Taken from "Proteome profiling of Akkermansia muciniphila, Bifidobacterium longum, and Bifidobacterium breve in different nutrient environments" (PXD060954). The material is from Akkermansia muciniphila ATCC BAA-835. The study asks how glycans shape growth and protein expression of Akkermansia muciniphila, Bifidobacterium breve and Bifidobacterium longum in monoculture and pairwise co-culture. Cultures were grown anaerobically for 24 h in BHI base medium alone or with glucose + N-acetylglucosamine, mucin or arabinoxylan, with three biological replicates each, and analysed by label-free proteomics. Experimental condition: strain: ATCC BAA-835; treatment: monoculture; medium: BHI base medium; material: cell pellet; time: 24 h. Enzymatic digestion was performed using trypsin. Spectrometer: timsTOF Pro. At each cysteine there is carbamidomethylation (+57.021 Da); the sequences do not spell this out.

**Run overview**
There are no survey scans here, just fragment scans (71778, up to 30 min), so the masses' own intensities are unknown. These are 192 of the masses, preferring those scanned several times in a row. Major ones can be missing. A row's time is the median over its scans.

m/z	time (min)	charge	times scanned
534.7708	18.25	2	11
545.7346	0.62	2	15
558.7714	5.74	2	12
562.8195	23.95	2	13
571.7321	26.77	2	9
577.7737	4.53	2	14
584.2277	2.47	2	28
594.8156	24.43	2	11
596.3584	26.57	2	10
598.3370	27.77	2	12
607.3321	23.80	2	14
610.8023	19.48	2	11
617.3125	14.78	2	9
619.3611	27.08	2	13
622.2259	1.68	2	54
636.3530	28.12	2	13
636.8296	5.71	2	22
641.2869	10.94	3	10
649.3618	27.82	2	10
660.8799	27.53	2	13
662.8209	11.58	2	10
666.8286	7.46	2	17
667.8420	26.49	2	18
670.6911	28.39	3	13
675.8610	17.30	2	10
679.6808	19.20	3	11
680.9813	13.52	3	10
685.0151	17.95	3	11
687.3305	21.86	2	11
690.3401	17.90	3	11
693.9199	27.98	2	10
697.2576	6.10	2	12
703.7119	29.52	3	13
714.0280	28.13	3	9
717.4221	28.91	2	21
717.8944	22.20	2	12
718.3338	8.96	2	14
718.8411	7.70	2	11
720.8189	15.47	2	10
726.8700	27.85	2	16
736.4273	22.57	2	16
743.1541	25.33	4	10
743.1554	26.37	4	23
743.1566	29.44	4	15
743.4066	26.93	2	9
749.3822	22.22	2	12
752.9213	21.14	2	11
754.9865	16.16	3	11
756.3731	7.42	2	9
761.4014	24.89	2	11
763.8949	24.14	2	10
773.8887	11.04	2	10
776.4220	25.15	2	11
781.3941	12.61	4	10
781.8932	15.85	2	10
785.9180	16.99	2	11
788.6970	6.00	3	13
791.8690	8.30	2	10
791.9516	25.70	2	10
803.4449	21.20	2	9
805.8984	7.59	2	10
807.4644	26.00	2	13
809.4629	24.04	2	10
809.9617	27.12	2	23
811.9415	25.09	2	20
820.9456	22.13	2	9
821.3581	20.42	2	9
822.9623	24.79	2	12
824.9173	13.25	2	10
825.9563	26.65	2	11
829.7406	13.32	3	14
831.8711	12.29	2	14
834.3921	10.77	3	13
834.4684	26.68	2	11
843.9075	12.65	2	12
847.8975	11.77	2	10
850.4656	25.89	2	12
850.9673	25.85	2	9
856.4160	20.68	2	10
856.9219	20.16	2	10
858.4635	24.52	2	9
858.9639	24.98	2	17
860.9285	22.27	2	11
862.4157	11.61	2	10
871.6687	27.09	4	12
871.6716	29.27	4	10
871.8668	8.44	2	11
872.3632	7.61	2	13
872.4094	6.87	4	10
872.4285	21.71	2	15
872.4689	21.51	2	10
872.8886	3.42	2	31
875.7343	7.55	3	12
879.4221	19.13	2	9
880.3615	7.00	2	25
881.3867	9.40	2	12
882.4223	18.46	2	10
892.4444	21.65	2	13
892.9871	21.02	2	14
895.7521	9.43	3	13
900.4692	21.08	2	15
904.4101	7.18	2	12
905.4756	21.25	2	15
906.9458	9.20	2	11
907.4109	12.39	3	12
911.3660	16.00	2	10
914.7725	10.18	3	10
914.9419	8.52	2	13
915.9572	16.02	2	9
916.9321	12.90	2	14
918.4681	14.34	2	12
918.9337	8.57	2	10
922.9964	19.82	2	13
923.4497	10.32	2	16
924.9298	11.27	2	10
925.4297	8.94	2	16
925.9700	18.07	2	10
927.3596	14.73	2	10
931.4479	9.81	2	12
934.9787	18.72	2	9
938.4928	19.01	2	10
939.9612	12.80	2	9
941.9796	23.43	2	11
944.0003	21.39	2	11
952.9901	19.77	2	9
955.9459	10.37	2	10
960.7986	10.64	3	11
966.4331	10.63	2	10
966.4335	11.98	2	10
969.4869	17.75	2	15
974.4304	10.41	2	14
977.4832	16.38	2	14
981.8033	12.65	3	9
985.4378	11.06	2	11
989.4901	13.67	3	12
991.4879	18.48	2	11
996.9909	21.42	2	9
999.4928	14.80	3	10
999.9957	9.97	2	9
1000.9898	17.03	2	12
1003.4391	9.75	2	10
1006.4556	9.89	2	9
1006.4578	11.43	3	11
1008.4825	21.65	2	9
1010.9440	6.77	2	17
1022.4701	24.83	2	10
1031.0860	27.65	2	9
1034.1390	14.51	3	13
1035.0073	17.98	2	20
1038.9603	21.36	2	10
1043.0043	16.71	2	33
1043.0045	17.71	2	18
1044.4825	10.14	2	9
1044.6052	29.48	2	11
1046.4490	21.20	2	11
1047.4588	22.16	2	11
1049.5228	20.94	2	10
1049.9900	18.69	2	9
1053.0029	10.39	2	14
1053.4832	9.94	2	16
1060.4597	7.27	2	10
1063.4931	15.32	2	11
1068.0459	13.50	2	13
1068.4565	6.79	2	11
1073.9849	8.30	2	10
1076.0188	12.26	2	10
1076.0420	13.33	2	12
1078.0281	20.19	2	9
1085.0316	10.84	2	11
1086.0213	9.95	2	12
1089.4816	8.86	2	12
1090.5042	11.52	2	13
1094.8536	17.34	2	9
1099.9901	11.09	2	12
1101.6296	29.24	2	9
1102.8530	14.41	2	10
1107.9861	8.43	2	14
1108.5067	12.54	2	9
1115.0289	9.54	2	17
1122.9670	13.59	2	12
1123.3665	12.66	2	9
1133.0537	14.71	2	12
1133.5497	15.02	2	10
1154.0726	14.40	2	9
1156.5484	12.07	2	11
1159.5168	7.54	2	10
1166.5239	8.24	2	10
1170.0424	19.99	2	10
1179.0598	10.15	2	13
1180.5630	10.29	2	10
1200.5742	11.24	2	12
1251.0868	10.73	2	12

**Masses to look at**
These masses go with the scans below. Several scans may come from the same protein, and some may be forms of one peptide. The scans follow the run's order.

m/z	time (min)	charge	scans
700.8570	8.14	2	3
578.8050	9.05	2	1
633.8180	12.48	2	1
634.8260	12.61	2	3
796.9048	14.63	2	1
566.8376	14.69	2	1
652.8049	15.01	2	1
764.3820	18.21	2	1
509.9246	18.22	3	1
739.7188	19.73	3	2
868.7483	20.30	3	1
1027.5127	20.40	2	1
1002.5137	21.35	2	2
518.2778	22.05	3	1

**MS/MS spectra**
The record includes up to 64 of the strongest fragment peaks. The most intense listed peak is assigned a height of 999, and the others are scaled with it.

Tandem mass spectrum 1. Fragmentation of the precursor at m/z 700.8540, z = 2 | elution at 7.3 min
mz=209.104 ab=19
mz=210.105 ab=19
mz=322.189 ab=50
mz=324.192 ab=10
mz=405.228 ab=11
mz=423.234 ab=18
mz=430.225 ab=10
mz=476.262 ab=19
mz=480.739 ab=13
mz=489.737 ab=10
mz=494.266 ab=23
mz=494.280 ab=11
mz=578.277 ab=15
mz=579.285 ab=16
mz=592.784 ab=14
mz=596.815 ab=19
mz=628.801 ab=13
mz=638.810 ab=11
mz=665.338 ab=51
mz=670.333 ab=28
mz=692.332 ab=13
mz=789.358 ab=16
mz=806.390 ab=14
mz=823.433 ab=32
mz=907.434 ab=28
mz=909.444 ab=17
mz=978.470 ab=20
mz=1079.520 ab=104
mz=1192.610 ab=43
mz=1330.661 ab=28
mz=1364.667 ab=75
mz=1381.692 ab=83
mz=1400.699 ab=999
Peak labels: b2 (209.104) | b3 (322.189) | b4-18 (405.228) | b4 (423.234) | b5-18 (476.262) | y8-18(2+) (480.739) | y8(2+) (489.737) | b5 (494.266) | y4 (578.277) | y10(2+) (596.815) | y11(2+) (665.338) | parent-17(2+) (692.332) | y6-17 (789.358) | y6 (806.390) | b8 (823.433) | y7 (907.434) | y8 (978.470) | y9 (1079.520) | y10 (1192.610) | parent (1400.699)
Best match: AHLTATDLHEHR
Est. probability: 0.99

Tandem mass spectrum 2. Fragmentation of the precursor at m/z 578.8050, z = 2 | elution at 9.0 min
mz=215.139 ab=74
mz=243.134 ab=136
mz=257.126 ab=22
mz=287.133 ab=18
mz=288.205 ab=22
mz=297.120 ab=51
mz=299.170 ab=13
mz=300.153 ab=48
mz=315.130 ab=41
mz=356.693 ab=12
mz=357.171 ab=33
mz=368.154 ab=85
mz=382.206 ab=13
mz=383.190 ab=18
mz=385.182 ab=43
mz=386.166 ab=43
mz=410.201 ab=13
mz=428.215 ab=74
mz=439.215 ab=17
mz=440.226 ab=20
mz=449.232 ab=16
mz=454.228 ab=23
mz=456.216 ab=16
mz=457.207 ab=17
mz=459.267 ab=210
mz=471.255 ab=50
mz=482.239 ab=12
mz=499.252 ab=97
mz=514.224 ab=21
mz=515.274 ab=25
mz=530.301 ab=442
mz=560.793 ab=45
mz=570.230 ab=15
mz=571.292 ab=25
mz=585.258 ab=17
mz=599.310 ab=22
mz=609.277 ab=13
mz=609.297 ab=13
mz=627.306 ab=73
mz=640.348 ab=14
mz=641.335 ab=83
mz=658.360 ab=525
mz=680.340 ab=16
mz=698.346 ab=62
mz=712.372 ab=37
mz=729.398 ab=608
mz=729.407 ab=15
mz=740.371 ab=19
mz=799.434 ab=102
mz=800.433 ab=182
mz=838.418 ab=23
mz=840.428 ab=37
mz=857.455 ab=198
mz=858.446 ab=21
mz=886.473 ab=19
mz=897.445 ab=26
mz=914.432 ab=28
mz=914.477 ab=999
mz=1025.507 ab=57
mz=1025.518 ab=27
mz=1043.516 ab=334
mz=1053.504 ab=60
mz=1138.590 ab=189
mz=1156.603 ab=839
Peak labels: a2 (215.139) | b2 (243.134) | y2 (288.205) | b3 (300.153) | internal EGGA (315.130) | y7-17(2+) (356.693) | b4 (357.171) | b5-18 (410.201) | b5 (428.215) | y10-17(2+) (449.232) | y4 (459.267) | a6 (471.255) | b6 (499.252) | y5 (530.301) | a7 (599.310) | b7-18 (609.297) | b7 (627.306) | y6-17 (641.335) | y6 (658.360) | b8-18 (680.340) | b8 (698.346) | y7-17 (712.372) | y7 (729.398) | y8 (800.433) | y9-17 (840.428) | y9 (857.455) | y10-17 (897.445) | y10 (914.477) | y11-18 (1025.507) | y11 (1043.516) | parent (1156.603)
Best match: LEGGAAQAGNIR
Est. probability: 0.99

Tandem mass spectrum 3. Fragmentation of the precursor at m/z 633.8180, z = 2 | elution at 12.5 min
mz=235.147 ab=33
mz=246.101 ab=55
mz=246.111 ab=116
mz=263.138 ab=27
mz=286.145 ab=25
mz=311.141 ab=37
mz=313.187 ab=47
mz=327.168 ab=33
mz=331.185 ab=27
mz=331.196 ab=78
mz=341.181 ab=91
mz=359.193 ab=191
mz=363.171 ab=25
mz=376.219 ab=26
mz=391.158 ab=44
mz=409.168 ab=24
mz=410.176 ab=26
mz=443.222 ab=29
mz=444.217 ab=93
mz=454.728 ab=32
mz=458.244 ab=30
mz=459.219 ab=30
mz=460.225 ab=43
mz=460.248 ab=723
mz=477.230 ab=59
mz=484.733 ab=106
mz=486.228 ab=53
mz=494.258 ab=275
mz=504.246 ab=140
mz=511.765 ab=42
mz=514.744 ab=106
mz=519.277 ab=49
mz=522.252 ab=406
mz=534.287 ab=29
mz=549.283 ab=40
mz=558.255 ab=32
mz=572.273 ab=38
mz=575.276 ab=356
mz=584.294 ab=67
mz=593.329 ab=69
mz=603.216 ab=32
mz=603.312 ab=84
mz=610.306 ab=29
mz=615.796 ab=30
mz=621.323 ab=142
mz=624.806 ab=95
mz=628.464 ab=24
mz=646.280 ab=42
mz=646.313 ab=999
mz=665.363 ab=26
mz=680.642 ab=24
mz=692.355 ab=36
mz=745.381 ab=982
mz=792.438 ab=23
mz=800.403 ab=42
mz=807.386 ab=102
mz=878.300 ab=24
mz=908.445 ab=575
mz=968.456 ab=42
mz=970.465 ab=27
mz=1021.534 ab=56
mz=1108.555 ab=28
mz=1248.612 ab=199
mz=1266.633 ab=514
Peak labels: b3 (246.111) | internal YV (263.138) | a4 (331.196) | b4-18 (341.181) | b4 (359.193) | internal LYV (376.219) | y4-17 (443.222) | y8(2+) (454.728) | y4 (460.248) | a5 (494.258) | b5-18 (504.246) | b5 (522.252) | y5-17 (558.255) | y5 (575.276) | a6 (593.329) | b6-18 (603.312) | b6 (621.323) | parent-18(2+) (624.806) | y6 (646.313) | b7 (692.355) | y7 (745.381) | b8 (807.386) | y8 (908.445) | y9 (1021.534) | y10 (1108.555) | parent (1266.633)
Best match: TGSLYVADPSTR
Est. probability: 0.99

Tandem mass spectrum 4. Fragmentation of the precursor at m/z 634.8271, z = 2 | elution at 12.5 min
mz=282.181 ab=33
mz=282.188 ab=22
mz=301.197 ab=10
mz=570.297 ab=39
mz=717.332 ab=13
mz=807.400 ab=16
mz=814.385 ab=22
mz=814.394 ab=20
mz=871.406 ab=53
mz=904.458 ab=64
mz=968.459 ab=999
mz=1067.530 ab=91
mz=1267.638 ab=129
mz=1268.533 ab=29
Peak labels: no ion series assigned
Best match: unknown

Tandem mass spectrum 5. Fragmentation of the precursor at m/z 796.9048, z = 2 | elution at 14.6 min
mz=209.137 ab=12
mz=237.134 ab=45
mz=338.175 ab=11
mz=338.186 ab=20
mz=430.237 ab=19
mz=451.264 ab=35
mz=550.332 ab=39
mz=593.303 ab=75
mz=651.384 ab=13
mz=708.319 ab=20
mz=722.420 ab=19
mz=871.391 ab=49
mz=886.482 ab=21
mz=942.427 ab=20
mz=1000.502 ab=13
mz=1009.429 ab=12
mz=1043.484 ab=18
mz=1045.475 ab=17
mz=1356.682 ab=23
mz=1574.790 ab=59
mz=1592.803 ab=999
Peak labels: a2 (209.137) | b2 (237.134) | b3 (338.186) | y4 (430.237) | b4 (451.264) | b5 (550.332) | y5 (593.303) | b6 (651.384) | y6 (708.319) | b7 (722.420) | y7 (871.391) | y8 (942.427) | b9 (1000.502) | y9 (1043.484) | y12 (1356.682) | parent (1592.803)
Best match: HVTLVTAYDYPTGR
Est. probability: 0.99

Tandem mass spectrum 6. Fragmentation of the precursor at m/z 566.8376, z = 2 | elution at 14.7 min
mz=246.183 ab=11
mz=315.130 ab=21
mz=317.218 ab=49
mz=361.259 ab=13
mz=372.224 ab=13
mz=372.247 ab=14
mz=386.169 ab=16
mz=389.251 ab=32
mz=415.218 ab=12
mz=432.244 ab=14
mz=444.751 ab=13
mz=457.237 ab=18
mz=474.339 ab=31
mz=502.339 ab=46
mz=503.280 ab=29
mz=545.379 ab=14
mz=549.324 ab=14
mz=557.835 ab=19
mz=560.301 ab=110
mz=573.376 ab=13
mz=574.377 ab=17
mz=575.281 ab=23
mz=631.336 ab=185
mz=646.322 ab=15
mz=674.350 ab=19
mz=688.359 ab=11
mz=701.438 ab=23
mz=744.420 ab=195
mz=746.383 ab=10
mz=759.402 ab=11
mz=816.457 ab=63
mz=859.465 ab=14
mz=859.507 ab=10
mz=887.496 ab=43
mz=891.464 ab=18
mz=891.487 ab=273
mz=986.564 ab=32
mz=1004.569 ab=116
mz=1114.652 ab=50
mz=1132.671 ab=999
Peak labels: y2 (246.183) | internal AGAD (315.130) | y3 (317.218) | a3 (361.259) | b3-17 (372.224) | b3 (389.251) | y4-17 (415.218) | y4 (432.244) | a4 (474.339) | b4 (502.339) | y5 (503.280) | a5 (545.379) | parent-18(2+) (557.835) | y6 (560.301) | b5 (573.376) | y7 (631.336) | b7 (701.438) | y8 (744.420) | b8 (816.457) | b9 (887.496) | y9 (891.487) | b10 (986.564) | y10 (1004.569) | parent (1132.671)
Best match: KLFLAGADAVK
Est. probability: 0.99

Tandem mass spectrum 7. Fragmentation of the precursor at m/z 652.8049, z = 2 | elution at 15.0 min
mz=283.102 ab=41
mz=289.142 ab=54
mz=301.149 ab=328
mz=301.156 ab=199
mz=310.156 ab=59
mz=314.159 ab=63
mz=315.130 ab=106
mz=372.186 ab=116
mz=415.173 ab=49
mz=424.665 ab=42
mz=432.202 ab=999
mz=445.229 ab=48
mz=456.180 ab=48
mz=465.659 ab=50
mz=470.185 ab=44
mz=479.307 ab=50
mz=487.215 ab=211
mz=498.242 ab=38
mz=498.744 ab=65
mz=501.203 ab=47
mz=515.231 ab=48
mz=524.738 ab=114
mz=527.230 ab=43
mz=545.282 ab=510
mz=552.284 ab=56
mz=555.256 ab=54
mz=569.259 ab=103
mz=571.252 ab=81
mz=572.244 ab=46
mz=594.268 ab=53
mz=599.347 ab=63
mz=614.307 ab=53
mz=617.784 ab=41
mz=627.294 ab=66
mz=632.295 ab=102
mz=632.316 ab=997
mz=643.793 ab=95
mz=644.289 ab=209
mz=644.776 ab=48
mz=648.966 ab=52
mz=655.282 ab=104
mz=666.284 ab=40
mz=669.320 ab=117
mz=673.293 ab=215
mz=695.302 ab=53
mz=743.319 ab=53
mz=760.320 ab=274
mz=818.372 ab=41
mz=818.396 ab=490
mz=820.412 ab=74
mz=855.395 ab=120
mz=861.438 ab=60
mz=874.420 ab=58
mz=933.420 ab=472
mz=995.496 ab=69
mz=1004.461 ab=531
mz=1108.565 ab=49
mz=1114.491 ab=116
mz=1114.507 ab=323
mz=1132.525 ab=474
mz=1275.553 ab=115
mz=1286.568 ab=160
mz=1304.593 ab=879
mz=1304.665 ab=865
Peak labels: b3 (301.149) | internal QAD (315.130) | b4 (372.186) | y3-17 (415.173) | y3 (432.202) | b5-17 (470.185) | b5 (487.215) | y4 (545.282) | y5-18 (614.307) | y5 (632.316) | parent-18(2+) (643.793) | parent-17(2+) (644.289) | b6-18 (655.282) | b6 (673.293) | b7 (760.320) | y6 (818.396) | b8-18 (855.395) | y7 (933.420) | y8 (1004.461) | y9-18 (1114.507) | y9 (1132.525) | parent (1304.593)
Best match: TAQADWSLPCR
Est. probability: 0.99

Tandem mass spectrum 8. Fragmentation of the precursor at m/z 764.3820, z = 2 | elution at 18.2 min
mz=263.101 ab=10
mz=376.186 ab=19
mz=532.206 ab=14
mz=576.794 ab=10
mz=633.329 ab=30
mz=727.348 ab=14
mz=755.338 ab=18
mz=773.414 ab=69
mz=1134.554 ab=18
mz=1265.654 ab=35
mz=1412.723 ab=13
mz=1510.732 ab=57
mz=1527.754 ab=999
Peak labels: b2 (263.101) | b3 (376.186) | y9(2+) (576.794) | y10(2+) (633.329) | a6 (727.348) | b6 (755.338) | y6 (773.414) | y9-18 (1134.554) | y10 (1265.654) | y11 (1412.723) | parent (1527.754)
Best match: DFLQNHPEWTLK
Est. probability: 0.90

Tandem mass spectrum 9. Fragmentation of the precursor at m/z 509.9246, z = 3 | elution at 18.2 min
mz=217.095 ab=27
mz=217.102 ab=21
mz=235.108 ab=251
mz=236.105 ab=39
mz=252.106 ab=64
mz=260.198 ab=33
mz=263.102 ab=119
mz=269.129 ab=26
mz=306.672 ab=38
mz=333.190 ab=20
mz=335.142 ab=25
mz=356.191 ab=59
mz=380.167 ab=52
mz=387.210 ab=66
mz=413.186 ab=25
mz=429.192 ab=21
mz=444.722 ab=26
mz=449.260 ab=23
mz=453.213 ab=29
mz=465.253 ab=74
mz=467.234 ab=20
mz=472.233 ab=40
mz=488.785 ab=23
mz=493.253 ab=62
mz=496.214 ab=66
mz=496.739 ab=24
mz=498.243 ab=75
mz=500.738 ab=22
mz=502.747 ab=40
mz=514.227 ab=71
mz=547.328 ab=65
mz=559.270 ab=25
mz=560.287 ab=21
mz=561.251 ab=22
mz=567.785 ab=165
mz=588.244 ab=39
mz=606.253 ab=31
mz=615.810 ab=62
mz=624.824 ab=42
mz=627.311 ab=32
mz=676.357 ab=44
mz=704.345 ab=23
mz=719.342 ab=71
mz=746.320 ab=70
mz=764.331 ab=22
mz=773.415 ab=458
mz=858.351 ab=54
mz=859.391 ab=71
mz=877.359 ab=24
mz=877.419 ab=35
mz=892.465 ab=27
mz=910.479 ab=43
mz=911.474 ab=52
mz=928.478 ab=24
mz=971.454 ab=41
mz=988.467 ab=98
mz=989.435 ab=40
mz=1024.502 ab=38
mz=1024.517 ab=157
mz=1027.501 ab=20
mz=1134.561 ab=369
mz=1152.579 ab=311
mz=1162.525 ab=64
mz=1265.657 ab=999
Same neutral mass as scan 8, at another charge and at about the same time. The peaks in common include that scan's b2, y6 and y10.
Peak labels: a2 (235.108) | y2 (260.198) | b2 (263.102) | internal LQN (356.191) | internal QNH (380.167) | y6(2+) (387.210) | internal LQNH (493.253) | internal PEWT (514.227) | y4 (547.328) | y9-18(2+) (567.785) | y10-17(2+) (624.824) | internal PEWTL (627.311) | y5 (676.357) | y6 (773.415) | y7-18 (892.465) | y7 (910.479) | y8 (1024.517) | y9-18 (1134.561) | y9 (1152.579) | y10 (1265.657)
Best match: DFLQNHPEWTLK
Est. probability: 0.99

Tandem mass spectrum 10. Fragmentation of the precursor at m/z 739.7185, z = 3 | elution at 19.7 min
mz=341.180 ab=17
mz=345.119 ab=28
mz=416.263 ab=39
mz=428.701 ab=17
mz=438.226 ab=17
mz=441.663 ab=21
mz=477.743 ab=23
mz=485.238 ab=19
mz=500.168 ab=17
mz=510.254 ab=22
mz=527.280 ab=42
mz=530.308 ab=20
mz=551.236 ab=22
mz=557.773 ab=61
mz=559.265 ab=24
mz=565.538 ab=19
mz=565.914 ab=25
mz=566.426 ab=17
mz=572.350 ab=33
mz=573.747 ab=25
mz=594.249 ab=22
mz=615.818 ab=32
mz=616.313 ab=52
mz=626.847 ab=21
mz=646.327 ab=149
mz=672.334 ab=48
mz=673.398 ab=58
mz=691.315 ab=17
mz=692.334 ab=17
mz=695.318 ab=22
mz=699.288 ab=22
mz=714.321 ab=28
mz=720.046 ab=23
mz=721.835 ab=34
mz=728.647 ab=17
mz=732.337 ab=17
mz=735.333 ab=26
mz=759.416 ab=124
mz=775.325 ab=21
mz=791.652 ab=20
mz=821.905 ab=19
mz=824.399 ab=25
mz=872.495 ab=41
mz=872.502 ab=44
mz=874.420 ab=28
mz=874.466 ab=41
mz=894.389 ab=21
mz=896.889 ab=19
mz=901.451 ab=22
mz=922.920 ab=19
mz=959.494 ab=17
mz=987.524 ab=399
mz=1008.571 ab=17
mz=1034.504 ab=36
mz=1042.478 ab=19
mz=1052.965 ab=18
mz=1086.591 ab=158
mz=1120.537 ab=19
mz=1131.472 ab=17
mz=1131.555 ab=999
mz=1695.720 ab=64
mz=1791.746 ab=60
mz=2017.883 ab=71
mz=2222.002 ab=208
Peak labels: internal PCS (345.119) | y3 (416.263) | y10-17(2+) (557.773) | y5 (572.350) | y11(2+) (615.818) | b6 (646.327) | b12(2+) (672.334) | y6 (673.398) | b7 (759.416) | b8 (872.502) | y8 (874.466) | b17(2+) (901.451) | b9 (987.524) | y9 (1034.504) | b10 (1086.591) | y10 (1131.555)
Best match: GRFDAVLLDVPCSNTGVIQR
Est. probability: 0.99

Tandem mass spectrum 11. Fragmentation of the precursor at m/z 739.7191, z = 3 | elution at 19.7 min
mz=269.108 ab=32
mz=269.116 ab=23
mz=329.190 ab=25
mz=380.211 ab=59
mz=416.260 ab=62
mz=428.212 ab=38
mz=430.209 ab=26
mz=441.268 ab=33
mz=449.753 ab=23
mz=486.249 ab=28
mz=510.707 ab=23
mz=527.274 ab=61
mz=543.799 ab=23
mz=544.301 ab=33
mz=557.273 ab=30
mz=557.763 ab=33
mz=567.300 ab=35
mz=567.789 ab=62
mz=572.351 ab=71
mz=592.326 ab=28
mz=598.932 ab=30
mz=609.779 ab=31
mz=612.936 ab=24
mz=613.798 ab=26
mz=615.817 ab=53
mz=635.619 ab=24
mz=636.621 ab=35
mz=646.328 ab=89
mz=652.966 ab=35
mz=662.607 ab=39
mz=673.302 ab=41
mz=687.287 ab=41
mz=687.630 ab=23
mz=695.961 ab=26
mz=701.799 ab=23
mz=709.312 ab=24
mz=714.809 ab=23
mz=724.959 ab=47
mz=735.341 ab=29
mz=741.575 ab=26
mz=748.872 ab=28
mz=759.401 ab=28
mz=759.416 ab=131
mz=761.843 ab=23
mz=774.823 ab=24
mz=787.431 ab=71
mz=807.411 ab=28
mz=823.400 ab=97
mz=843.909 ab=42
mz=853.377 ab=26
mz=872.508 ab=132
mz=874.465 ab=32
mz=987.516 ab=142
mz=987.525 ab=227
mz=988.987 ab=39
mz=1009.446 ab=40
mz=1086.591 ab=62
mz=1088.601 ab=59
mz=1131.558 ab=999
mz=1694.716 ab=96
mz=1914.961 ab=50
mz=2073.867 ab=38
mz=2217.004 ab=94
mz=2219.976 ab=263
Same precursor as scan 10 and at about the same time. The peaks in common include scan 10's b8, b9, b10, y3, y5, y8, y10 and y11(2+).
Peak labels: b7(2+) (380.211) | y3 (416.260) | internal VLLD (441.268) | b10(2+) (543.799) | y10-18(2+) (557.273) | y10-17(2+) (557.763) | y5 (572.351) | b11(2+) (592.326) | y11(2+) (615.817) | b6 (646.328) | b7 (759.416) | y7 (787.431) | b15(2+) (823.400) | b8 (872.508) | y8 (874.465) | b9 (987.525) | b10 (1086.591) | y10 (1131.558) | b18 (1914.961)
Best match: GRFDAVLLDVPCSNTGVIQR
Est. probability: 0.99

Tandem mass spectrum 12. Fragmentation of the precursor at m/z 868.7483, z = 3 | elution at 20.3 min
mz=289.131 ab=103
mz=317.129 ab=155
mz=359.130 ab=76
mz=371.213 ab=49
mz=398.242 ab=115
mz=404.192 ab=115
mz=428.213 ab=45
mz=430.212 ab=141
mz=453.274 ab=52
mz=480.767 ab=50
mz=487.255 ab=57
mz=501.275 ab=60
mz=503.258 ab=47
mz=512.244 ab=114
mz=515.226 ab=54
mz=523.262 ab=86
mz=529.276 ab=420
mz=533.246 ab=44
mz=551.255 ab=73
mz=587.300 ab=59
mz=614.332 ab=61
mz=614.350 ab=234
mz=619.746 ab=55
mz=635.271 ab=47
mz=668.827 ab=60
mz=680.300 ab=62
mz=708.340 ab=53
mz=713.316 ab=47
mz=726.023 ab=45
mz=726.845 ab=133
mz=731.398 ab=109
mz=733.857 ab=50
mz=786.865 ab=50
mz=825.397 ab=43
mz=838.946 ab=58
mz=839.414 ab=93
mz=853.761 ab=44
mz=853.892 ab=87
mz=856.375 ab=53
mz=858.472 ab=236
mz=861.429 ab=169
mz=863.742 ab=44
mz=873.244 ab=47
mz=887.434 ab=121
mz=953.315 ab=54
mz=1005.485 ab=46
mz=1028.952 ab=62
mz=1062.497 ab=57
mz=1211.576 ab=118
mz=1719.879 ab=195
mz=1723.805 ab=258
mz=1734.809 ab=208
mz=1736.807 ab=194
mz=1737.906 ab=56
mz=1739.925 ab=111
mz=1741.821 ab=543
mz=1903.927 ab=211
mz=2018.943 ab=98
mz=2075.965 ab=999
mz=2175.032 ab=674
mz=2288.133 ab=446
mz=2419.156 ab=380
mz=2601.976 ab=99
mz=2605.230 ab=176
Peak labels: a3 (289.131) | b3 (317.129) | internal VEQA (428.213) | b4 (430.212) | b5-17 (512.244) | b5 (529.276) | y7 (731.398) | y17 (1903.927) | y18 (2018.943) | y19 (2075.965) | y20 (2175.032) | y21 (2288.133) | y22 (2419.156)
Best match: NAMLVGDMPIHSYDTVEQAVQSAK
Est. probability: 0.90

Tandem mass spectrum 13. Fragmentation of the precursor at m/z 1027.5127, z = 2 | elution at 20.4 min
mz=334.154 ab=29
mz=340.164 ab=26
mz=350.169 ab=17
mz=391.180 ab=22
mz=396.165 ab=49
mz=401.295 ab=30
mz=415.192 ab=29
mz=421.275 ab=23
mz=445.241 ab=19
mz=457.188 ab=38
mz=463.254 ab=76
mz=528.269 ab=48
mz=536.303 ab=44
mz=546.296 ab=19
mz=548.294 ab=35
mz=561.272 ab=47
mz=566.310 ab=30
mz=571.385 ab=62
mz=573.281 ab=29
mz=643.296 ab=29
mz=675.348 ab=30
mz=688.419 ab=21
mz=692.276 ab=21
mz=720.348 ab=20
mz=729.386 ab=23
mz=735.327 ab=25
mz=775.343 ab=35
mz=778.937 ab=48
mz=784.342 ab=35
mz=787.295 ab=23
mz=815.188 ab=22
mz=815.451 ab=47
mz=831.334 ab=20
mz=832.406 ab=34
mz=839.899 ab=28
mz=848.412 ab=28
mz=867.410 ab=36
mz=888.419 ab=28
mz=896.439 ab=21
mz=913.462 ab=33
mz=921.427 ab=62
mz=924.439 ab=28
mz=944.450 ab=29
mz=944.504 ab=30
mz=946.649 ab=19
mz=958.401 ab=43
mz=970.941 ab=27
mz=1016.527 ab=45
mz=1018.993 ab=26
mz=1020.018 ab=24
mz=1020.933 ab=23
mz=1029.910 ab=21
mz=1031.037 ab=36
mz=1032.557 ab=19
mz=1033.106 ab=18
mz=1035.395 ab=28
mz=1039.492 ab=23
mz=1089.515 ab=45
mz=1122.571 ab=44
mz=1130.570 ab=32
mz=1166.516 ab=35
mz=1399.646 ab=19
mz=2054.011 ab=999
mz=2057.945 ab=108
Peak labels: y3 (401.295) | b4-18 (445.241) | b4 (463.254) | b5-18 (546.296) | y5 (571.385) | y7 (815.451) | y15(2+) (839.899) | y16(2+) (921.427) | b8 (924.439) | y8 (944.504) | parent-17(2+) (1018.993) | b9 (1039.492) | y10 (1130.570) | parent (2054.011)
Best match: LVYSTCSIDAEEDGLLIR
Est. probability: 0.90

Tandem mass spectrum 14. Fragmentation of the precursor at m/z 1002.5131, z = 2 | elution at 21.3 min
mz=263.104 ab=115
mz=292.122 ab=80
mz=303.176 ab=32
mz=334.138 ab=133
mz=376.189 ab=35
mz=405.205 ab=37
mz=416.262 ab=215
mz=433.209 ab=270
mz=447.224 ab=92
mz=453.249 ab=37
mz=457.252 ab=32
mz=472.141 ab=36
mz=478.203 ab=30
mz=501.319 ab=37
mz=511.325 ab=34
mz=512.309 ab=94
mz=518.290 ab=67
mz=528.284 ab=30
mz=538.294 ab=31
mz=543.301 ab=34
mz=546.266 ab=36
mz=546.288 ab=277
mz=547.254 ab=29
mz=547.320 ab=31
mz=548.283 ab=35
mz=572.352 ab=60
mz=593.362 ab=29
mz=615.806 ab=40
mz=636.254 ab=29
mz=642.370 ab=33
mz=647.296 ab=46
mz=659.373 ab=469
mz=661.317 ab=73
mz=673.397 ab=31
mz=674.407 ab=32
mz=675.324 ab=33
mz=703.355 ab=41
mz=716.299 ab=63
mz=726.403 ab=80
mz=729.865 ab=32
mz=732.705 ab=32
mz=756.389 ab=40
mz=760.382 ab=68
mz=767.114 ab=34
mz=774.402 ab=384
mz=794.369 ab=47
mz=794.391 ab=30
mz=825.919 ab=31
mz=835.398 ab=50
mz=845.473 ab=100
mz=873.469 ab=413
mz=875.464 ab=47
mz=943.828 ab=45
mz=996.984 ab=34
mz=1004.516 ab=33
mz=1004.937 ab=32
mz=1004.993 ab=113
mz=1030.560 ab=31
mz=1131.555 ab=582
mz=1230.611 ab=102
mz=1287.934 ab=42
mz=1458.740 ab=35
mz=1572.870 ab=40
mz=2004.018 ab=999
Relative to scan 10, this peptide measures about 213.12 Da lighter. Recurring here: scan 10's y3, y5, y6, y10 and y11(2+). Moved by the same mass: scan 10's b6 to 433.209 (b4 here), b7 to 546.288 (b5 here), b8 to 659.373 (b6 here), b9 to 774.402 (b7 here), b10 to 873.469 (b8 here).
Peak labels: b2 (263.104) | y2 (303.176) | b3 (334.138) | y3 (416.262) | b4 (433.209) | b5-18 (528.284) | b5 (546.288) | y5 (572.352) | y11(2+) (615.806) | b6 (659.373) | y6 (673.397) | y13(2+) (729.865) | b7-18 (756.389) | b7 (774.402) | a8 (845.473) | b8 (873.469) | y10 (1131.555) | y11 (1230.611) | y13 (1458.740) | parent (2004.018)
Best match: FDAVLLDVPCSNTGVIQR
Est. probability: 0.99

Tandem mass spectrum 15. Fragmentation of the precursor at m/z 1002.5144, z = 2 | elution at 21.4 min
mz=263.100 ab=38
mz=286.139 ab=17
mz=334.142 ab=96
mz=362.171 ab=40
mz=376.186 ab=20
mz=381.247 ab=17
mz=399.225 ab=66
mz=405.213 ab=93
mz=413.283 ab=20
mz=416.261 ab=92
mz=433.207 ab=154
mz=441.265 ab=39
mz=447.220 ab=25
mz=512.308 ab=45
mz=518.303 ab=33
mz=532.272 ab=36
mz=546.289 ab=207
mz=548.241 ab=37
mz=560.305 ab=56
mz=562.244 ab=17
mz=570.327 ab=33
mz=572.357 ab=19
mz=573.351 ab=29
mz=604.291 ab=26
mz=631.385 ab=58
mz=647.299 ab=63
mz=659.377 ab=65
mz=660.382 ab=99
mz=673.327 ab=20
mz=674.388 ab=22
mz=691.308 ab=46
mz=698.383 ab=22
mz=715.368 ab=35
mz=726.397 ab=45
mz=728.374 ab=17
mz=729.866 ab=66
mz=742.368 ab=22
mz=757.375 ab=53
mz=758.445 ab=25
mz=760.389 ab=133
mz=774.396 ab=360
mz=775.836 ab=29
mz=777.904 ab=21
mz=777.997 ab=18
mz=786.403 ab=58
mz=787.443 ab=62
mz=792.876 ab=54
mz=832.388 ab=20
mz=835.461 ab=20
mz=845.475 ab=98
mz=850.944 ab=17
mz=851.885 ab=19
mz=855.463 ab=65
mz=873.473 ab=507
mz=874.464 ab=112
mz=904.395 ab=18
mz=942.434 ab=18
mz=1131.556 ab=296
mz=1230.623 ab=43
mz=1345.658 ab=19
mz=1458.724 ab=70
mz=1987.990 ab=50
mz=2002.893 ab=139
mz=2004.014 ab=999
The same precursor as scan 14 and at about the same time. Shared peaks include that scan's b7, b8, y3, y5, y10, y11, y13 and y13(2+).
Peak labels: b2 (263.100) | internal DAV (286.139) | b3 (334.142) | internal DAVL (399.225) | a4 (405.213) | y3 (416.261) | b4 (433.207) | b5 (546.289) | y5 (572.357) | b6 (659.377) | y12(2+) (673.327) | y13(2+) (729.866) | b7 (774.396) | y14-17(2+) (777.904) | y14(2+) (786.403) | y7 (787.443) | a8 (845.475) | b8-18 (855.463) | b8 (873.473) | y8 (874.464) | y10 (1131.556) | y11 (1230.623) | y12 (1345.658) | y13 (1458.724) | parent (2004.014)
Best match: FDAVLLDVPCSNTGVIQR
Est. probability: 0.99

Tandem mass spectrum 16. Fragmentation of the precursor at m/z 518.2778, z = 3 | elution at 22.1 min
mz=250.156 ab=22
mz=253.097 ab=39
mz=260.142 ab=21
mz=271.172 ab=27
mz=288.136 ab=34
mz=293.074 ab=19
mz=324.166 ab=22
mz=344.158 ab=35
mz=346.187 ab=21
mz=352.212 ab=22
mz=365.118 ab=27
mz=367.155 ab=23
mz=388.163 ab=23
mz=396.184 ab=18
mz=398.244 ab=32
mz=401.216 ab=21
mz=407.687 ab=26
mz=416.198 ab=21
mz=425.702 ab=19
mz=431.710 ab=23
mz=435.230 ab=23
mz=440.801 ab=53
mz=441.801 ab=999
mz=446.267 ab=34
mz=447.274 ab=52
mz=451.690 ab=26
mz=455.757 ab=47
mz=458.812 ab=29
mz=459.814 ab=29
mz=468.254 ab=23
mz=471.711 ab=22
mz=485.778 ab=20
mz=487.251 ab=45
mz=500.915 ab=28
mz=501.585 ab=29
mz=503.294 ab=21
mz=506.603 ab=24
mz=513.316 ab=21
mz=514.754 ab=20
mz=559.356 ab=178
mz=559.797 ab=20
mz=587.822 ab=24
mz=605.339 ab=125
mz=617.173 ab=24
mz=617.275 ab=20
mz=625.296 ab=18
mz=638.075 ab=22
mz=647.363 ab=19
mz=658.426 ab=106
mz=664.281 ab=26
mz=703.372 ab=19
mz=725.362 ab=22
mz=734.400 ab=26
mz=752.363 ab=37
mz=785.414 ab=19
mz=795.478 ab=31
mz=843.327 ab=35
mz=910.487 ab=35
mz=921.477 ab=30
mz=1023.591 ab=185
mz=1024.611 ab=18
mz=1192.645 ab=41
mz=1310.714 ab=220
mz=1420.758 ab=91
Peak labels: y2-17 (271.172) | b3 (344.158) | y7(2+) (398.244) | internal TWL (401.216) | y4 (446.267) | y8(2+) (455.757) | y9-18(2+) (503.294) | y5 (559.356) | y10(2+) (605.339) | y6 (658.426) | y7 (795.478) | y9 (1023.591) | y10-17 (1192.645) | y11 (1310.714) | y12-18 (1420.758)
Best match: NQTWLDHVIGTLR
Est. probability: 0.99

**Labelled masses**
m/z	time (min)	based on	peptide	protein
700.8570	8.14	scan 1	AHLTATDLHEHR	Sun protein (B2UP28)
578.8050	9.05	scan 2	LEGGAAQAGNIR	panB
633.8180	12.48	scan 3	TGSLYVADPSTR	Sun protein (B2UP28)
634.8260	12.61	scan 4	unlabelled	-
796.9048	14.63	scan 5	HVTLVTAYDYPTGR	panB
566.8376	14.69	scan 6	KLFLAGADAVK	panB
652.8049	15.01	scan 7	TAQADWSLPCR	Sun protein (B2UP28)
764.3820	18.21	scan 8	DFLQNHPEWTLK	Sun protein (B2UP28)
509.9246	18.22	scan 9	DFLQNHPEWTLK	Sun protein (B2UP28)
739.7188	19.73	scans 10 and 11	GRFDAVLLDVPCSNTGVIQR	Sun protein (B2UP28)
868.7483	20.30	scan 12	NAMLVGDMPIHSYDTVEQAVQSAK	panB
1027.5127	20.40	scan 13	LVYSTCSIDAEEDGLLIR	Sun protein (B2UP28)
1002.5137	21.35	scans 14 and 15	FDAVLLDVPCSNTGVIQR	Sun protein (B2UP28)
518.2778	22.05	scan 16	NQTWLDHVIGTLR	Sun protein (B2UP28)

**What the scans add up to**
- Scans 1, 3, 7, 8, 9, 10, 11, 13, 14, 15 and 16: 8 peptides of Sun protein (Amuc_0561, B2UP28). These scans cover residues 57-69, 213-224, 260-271, 289-299, 304-323 and 360-389 of its 412 residues.
- Scans 2, 5, 6 and 12: 4 peptides of 3-methyl-2-oxobutanoate hydroxymethyltransferase (panB, B2UME9). These scans cover residues 19-32 and 79-125 of its 262 residues.